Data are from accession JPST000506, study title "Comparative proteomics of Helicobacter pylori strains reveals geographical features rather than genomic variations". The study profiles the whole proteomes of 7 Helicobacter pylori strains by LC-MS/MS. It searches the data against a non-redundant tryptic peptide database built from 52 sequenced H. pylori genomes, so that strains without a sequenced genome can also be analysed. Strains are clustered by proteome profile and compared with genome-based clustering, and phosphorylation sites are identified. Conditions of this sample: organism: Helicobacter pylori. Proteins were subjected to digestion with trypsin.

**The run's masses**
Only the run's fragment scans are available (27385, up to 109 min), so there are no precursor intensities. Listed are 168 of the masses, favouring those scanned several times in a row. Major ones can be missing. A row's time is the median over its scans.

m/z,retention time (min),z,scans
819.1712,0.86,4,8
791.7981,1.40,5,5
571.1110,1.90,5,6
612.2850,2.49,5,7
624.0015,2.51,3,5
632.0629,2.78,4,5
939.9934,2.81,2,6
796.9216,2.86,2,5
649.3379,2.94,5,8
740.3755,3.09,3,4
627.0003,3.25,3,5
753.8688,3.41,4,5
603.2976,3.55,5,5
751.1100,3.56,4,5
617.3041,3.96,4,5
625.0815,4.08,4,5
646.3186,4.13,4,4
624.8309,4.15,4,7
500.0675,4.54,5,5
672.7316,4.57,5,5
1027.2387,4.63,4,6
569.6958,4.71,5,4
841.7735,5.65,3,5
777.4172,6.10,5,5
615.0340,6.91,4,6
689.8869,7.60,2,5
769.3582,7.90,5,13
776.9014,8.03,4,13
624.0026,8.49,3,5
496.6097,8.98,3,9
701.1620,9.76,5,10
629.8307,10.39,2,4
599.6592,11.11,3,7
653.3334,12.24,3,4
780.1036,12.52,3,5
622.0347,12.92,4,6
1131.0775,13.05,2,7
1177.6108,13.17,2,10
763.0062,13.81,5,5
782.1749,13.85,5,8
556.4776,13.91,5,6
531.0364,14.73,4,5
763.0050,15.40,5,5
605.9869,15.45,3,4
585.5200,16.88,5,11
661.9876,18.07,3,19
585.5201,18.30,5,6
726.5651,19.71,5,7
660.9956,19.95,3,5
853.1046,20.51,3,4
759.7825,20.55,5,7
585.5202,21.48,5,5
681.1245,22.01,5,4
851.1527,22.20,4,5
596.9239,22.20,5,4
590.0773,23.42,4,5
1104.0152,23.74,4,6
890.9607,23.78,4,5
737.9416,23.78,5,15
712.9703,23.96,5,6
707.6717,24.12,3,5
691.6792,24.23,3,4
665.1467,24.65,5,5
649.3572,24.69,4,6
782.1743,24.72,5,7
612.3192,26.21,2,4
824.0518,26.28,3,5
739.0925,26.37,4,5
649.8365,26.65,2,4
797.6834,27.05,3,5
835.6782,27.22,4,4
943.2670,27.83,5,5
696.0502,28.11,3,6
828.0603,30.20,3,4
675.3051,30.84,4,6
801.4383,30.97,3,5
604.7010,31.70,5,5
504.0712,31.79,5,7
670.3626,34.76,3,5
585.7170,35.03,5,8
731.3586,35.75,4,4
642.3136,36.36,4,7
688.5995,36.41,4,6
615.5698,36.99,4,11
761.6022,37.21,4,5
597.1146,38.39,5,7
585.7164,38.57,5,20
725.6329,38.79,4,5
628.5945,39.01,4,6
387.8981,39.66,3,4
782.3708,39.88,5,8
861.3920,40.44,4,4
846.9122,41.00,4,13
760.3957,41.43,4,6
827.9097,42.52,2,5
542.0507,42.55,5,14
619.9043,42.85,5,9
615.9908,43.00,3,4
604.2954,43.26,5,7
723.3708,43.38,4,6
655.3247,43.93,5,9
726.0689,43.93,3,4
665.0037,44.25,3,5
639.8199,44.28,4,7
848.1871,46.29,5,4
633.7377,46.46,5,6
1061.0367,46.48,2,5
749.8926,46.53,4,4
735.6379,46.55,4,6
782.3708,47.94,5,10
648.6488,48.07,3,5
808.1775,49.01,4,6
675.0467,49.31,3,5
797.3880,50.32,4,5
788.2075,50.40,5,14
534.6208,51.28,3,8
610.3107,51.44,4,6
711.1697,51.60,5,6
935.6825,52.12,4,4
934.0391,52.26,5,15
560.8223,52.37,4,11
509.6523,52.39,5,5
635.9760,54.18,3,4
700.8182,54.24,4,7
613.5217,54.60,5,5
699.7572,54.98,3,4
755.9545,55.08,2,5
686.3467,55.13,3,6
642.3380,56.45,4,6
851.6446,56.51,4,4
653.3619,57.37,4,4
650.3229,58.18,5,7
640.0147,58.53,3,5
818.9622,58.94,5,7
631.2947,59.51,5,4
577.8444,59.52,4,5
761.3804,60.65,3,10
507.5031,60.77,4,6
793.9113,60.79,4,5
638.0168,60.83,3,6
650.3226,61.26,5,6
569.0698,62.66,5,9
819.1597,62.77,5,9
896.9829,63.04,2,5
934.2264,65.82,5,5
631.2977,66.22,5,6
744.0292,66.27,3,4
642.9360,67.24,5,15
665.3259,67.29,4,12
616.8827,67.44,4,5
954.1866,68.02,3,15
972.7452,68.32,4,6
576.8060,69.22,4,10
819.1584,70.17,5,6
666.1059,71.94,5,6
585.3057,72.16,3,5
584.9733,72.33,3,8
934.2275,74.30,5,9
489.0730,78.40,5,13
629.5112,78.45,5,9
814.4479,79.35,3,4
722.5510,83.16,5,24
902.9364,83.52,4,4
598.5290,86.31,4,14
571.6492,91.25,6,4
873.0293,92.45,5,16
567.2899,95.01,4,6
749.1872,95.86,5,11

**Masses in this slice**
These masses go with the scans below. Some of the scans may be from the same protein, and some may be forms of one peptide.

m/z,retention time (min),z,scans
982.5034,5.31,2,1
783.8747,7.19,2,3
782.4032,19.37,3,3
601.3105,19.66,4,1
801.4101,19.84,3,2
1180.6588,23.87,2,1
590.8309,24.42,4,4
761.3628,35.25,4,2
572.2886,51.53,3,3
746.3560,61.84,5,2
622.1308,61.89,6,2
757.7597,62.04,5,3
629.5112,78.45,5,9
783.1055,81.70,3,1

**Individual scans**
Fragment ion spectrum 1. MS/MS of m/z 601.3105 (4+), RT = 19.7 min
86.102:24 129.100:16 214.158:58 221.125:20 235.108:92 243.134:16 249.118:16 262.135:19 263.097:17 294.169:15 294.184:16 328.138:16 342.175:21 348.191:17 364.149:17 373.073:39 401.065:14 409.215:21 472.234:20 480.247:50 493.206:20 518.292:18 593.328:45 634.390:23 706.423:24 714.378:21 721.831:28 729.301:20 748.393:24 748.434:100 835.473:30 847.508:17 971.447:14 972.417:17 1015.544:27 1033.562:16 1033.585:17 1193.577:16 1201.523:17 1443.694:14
Matched peaks: 294.18 [y2], 634.39 [y5], 748.43 [y6], 847.51 [y7], 729.30 [b6], 971.45 [b8], 721.83 [b12++], 129.10 [y1-H2O], 518.29 [y4-NH3], 214.16 [a2], 342.18 [int(NVQ)]
What it could be:
1. [Carbamidomethyl]-ALNDEELEKVEDLVNVQIFK [outside chance, 30%]

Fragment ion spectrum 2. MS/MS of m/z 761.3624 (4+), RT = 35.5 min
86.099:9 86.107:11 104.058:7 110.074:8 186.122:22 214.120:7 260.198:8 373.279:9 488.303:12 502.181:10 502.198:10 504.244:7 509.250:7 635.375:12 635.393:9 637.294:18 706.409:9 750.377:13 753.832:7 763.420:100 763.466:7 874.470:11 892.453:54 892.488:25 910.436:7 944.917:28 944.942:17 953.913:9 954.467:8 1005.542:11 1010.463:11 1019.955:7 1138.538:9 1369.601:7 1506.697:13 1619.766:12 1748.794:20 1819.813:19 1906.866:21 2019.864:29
Matched peaks: 260.20 [y2], 373.28 [y3], 488.30 [y4], 635.38 [y5], 706.41 [y6], 763.42 [y7], 892.49 [y8], 1005.54 [y9], 214.12 [b2], 509.25 [b5], 637.29 [b6], 750.38 [b7], 1138.54 [b11], 1369.60 [b13], 1506.70 [b14], 753.83 [b14++], 1619.77 [b15], 1748.79 [b16], 1819.81 [b17], 910.44 [b17++], 1906.87 [b18], 874.47 [y8-H2O], 944.94 [b18-H2O++], 2019.86 [b19-H2O], 1010.46 [b19-H2O++], 186.12 [a2], 86.10 [immonium L/I], 110.07 [immonium H]
What it could be:
1. [Carbamidomethyl]-GVSAHQITTGEAC[Carbamidomethyl]HLEASMIEGAFDLLK [favoured, 75%]

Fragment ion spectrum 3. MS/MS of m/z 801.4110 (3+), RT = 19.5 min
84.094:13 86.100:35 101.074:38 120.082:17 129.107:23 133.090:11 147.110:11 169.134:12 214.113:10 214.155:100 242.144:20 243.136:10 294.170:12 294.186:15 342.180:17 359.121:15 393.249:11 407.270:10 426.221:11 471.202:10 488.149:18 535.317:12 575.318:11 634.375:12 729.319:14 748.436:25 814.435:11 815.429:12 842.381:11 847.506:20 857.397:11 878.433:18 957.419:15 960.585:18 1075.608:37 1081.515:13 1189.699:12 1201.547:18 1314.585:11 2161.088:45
Matched peaks: 147.11 [y1], 294.19 [y2], 407.27 [y3], 535.32 [y4], 748.44 [y6], 847.51 [y7], 960.59 [y8], 1075.61 [y9], 2161.09 [y18], 729.32 [b6], 842.38 [b7], 1081.52 [b9-H2O], 214.16 [a2], 359.12 [int(NDE)], 120.08 [immonium F]
What it could be:
1. [Carbamidomethyl]-ALNDEELEKVEDLVNVQIFK [favoured, 65%]

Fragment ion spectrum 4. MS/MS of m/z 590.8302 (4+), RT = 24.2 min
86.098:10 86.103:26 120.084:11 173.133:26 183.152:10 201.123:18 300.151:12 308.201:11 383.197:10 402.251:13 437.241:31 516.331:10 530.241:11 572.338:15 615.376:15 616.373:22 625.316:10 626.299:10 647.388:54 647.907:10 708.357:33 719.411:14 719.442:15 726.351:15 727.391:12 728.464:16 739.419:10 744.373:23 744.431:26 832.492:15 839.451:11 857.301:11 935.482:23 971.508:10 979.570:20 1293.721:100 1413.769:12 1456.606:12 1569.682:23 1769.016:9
Matched peaks: 616.37 [y5], 744.43 [y6], 1293.72 [y11], 300.15 [b3], 530.24 [b5], 744.37 [b7], 727.39 [y6-NH3], 625.32 [b6-H2O], 726.35 [b7-H2O], 839.45 [b8-H2O], 86.10 [immonium L/I]
What it could be:
1. ADIETLTIPIPPLEIQQEIVK [probable, 90%]

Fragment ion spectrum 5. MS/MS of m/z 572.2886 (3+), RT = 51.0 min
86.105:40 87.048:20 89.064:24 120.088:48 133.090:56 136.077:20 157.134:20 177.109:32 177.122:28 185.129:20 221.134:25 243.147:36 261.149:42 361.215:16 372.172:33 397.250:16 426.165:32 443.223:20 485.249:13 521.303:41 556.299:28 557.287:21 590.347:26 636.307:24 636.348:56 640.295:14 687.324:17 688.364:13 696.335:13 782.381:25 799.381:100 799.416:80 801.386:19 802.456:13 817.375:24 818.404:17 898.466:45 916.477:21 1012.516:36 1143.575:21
Matched peaks: 521.30 [y4], 898.47 [y7], 1012.52 [y8], 185.13 [b2], 556.30 [b5], 916.48 [b8], 243.15 [y2-H2O], 782.38 [y6-NH3], 157.13 [a2], 426.17 [int(YDF)], 136.08 [immonium Y]
What it could be:
1. ALEELFNVYDFLNK [probable, 90%]

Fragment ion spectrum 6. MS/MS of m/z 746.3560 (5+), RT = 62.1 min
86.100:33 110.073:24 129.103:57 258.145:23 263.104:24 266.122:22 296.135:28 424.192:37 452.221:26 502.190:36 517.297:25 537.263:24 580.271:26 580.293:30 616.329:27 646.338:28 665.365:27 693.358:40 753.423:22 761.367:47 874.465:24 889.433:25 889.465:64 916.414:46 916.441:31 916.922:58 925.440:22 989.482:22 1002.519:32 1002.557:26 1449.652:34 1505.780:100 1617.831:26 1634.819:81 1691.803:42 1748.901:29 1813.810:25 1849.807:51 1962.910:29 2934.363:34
Matched peaks: 517.30 [y5], 646.34 [y6], 761.37 [y7], 889.47 [y8], 1002.56 [y9], 1505.78 [y14], 1634.82 [y15], 874.47 [y16++], 2934.36 [y27], 452.22 [b5], 580.29 [b6], 693.36 [b7], 1449.65 [b14], 1691.80 [b16], 925.44 [b18++], 258.15 [y2-H2O], 1617.83 [y15-NH3], 916.41 [b18-H2O++], 916.92 [b18-NH3++], 1962.91 [b19-H2O], 129.10 [a2], 263.10 [int(FD)], 266.12 [int(HQ)], 296.14 [int(SAH)], 424.19 [int(SAHQ)], 110.07 [immonium H]
What it could be:
1. GVSAHQITTGEAC[Carbamidomethyl]HLEASMIEGAFDLLKDEGALEK [probable, 90%]

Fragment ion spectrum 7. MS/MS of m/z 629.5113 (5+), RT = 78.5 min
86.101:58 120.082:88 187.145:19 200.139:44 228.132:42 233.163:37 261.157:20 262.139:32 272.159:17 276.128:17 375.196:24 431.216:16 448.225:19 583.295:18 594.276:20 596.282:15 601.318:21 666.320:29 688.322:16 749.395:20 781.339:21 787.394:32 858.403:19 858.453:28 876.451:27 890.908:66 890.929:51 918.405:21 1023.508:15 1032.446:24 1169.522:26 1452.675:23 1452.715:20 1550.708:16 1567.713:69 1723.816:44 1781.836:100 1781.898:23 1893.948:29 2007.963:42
Matched peaks: 262.14 [y2], 448.23 [y3], 666.32 [y5], 781.34 [y6], 918.41 [y7], 1032.45 [y8], 1169.52 [y9], 1452.72 [y12], 1567.71 [y13], 1723.82 [y15], 890.93 [y16++], 594.28 [y16+++], 1893.95 [y17], 2007.96 [y18], 272.16 [b3], 601.32 [b6], 876.45 [b9], 1023.51 [b10], 1550.71 [y13-NH3], 787.39 [b8-H2O], 200.14 [int(LN-CO)], 228.13 [int(LN)], 233.16 [int(FL-CO)], 261.16 [int(FL)], 120.08 [immonium F]
What it could be:
1. VATLTDFGAFLNLGGVDGLLHNHDAFWDK [secure, 99%]

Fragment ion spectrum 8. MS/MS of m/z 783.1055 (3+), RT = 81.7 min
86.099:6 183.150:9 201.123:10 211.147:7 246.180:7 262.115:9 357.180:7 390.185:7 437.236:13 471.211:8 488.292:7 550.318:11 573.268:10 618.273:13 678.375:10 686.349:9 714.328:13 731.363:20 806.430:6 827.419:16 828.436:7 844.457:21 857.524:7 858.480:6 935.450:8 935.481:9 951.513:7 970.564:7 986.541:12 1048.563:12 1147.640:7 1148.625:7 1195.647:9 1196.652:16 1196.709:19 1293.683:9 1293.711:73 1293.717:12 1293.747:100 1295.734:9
Matched peaks: 246.18 [y2], 857.52 [y7], 986.54 [y8], 550.32 [y9++], 1196.71 [y10], 1293.75 [y11], 357.18 [b3], 471.21 [b4], 731.36 [b6], 844.46 [b7], 827.42 [b7-NH3], 201.12 [a2], 437.24 [int(PPLE)], 86.10 [immonium L/I]
What it could be:
1. DLQNFLIPIPPLEIQQEIVK [probable, 85%]
2. DLQNFLIPIPPIEIQQEIVK [outside chance, 15%]
I/L variants: identical fragment masses.

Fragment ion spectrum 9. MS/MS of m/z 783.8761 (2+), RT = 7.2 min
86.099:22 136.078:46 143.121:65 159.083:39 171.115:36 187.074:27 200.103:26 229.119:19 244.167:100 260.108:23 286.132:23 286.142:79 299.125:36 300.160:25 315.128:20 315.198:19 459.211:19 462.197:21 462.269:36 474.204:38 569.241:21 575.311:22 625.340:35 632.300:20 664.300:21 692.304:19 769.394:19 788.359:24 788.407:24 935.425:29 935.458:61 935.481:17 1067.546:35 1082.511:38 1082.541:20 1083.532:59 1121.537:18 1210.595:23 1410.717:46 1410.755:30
Matched peaks: 244.17 [y2], 315.20 [y3], 462.27 [y4], 625.34 [y5], 788.41 [y6], 935.46 [y7], 1082.54 [y8], 1210.60 [y9], 171.12 [b2], 286.14 [b3], 632.30 [b6], 143.12 [a2], 187.07 [int(DA)], 200.10 [int(AQ)], 229.12 [int(LD)], 462.20 [int(DAQF)], 474.20 [int(FYY)], 86.10 [immonium L/I], 136.08 [immonium Y]
What it could be:
1. GLDAQFFYYFAPK [secure, 99%]

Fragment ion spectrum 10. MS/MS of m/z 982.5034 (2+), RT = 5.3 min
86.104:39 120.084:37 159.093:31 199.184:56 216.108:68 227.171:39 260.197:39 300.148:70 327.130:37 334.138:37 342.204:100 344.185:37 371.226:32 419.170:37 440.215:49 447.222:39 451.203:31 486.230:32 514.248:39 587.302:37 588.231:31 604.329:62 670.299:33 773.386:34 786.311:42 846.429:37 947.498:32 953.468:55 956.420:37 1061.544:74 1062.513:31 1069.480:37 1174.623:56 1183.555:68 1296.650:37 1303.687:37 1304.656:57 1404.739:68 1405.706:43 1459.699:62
Matched peaks: 260.20 [y2], 604.33 [y5], 947.50 [y8], 1061.54 [y9], 1174.62 [y10], 1303.69 [y11], 1404.74 [y12], 342.20 [b3], 371.23 [y3-H2O], 587.30 [y5-NH3], 334.14 [int(DAF)], 447.22 [int(LDAF)]
What it could be:
1. ILDAFTELNTELNTELK [secure, 99%]

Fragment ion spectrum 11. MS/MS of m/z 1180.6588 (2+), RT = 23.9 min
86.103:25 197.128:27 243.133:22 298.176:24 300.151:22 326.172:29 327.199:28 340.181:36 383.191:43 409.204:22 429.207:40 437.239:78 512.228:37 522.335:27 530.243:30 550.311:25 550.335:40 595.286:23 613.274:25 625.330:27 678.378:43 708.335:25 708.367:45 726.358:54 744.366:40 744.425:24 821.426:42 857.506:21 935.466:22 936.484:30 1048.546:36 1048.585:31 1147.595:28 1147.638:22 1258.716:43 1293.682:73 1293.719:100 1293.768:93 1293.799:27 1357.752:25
Same neutral mass as scan 4, at another charge and at about the same time. The peaks in common include that scan's b3, b5, b7, y6 and y11.
Matched peaks: 744.43 [y6], 857.51 [y7], 1293.72 [y11], 300.15 [b3], 530.24 [b5], 744.37 [b7], 512.23 [b5-H2O], 625.33 [b6-H2O], 726.36 [b7-H2O], 936.48 [b9-H2O], 340.18 [int(PLE)], 678.38 [int(PPLEIQ)]
What it could be:
1. ADIETLTIPIPPLEIQQEIVK [probable, 90%]

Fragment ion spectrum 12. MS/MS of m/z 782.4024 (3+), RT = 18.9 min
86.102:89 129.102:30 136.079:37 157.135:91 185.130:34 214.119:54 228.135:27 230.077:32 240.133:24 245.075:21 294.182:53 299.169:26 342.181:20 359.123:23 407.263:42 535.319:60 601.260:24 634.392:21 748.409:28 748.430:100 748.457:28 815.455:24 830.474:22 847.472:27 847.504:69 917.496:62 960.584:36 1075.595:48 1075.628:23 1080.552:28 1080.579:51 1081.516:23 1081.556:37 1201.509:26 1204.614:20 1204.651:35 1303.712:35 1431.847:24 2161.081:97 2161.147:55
Matched peaks: 294.18 [y2], 407.26 [y3], 535.32 [y4], 634.39 [y5], 748.43 [y6], 847.50 [y7], 960.58 [y8], 1075.63 [y9], 1204.65 [y10], 1303.71 [y11], 1431.85 [y12], 2161.08 [y18], 185.13 [b2], 299.17 [b3], 129.10 [y1-H2O], 830.47 [y7-NH3], 157.14 [a2], 214.12 [int(VN)], 228.14 [int(LN)], 230.08 [int(ND)], 245.08 [int(DE)]
What it could be:
1. ALNDEELEKVEDLVNVQIFK [secure, 99%]

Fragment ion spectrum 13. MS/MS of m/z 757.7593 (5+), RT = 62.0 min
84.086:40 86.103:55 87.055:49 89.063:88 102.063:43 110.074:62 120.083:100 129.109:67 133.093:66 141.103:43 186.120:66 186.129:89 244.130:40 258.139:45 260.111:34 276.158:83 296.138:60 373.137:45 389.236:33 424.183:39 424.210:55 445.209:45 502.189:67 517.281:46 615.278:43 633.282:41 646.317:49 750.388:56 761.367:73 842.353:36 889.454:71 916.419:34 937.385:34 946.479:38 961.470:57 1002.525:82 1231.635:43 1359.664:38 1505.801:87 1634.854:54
Matched peaks: 276.16 [y2], 389.24 [y3], 761.37 [y7], 889.45 [y8], 1505.80 [y14], 1634.85 [y15], 244.13 [b3], 750.39 [b7], 186.12 [y3-H2O++], 373.14 [int(DEGA)], 110.07 [immonium H], 120.08 [immonium F]
What it could be:
1. GVSAH[Carbamidomethyl]QITTGEAC[Carbamidomethyl]HLEASMIEGAFDLLKDEGALEK [outside chance, 25%]
2. [Carbamidomethyl]-GVSAHQITTGEAC[Carbamidomethyl]HLEASMIEGAFDLLKDEGALEK [outside chance, 10%]
Same sequence; the site is what is uncertain.

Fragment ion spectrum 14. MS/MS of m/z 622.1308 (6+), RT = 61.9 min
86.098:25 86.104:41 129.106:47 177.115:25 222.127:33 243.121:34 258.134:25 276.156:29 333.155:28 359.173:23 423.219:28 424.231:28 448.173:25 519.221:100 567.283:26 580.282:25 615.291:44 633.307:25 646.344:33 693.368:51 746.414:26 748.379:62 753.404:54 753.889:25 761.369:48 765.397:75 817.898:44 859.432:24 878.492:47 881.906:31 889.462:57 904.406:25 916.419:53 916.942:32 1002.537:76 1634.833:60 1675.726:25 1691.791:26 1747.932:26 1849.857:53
Same neutral mass as scan 6, at another charge and at about the same time. Recurring here: scan 6's b6, b7, b16, y6, y7, y8, y9 and y15.
Matched peaks: 276.16 [y2], 646.34 [y6], 761.37 [y7], 889.46 [y8], 1002.54 [y9], 753.40 [y14++], 1634.83 [y15], 1747.93 [y16], 859.43 [y23+++], 580.28 [b6], 693.37 [b7], 1691.79 [b16], 881.91 [b17++], 1849.86 [b18], 222.13 [y4-NH3++], 916.42 [b18-H2O++], 86.10 [immonium L/I]
What it could be:
1. GVSAHQITTGEAC[Carbamidomethyl]HLEASMIEGAFDLLKDEGALEK [probable, 90%]

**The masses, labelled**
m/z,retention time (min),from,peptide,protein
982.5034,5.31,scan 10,ILDAFTELNTELNTELK,hsdS4/5
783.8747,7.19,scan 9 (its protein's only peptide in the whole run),GLDAQFFYYFAPK,Outer membrane protein (A0AAD1G3Q6) (rests on one peptide)
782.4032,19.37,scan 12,ALNDEELEKVEDLVNVQIFK,a variant or close relative of alaS
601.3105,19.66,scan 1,[Carbamidomethyl]-ALNDEELEKVEDLVNVQIFK (only a guess),"a variant or close relative of alaS, if the peptide is right"
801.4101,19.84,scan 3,[Carbamidomethyl]-ALNDEELEKVEDLVNVQIFK (uncertain),"a variant or close relative of alaS, if the peptide is right"
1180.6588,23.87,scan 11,ADIETLTIPIPPLEIQQEIVK,hsdS4/5
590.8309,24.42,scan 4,ADIETLTIPIPPLEIQQEIVK,hsdS4/5
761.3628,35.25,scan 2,[Carbamidomethyl]-GVSAHQITTGEAC[Carbamidomethyl]HLEASMIEGAFDLLK (uncertain),"hypB, if the peptide is right"
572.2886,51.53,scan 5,ALEELFNVYDFLNK,metG
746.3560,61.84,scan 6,GVSAHQITTGEAC[Carbamidomethyl]HLEASMIEGAFDLLKDEGALEK,hypB
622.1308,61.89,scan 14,GVSAHQITTGEAC[Carbamidomethyl]HLEASMIEGAFDLLKDEGALEK,hypB
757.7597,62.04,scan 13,GVSAH[Carbamidomethyl]QITTGEAC[Carbamidomethyl]HLEASMIEGAFDLLKDEGALEK (only a guess),"hypB, if the peptide is right"
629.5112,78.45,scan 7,VATLTDFGAFLNLGGVDGLLHNHDAFWDK,rpsA
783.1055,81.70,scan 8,DLQNFLIPIPPLEIQQEIVK,hsdS4/5

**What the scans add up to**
- Scans 4, 8, 10 and 11: 3 peptides of Putative type I restriction-modification system specificity subunit S (hsdS4/5, D2KHV5). These scans cover residues 132-168 and 339-359 of its 408 residues.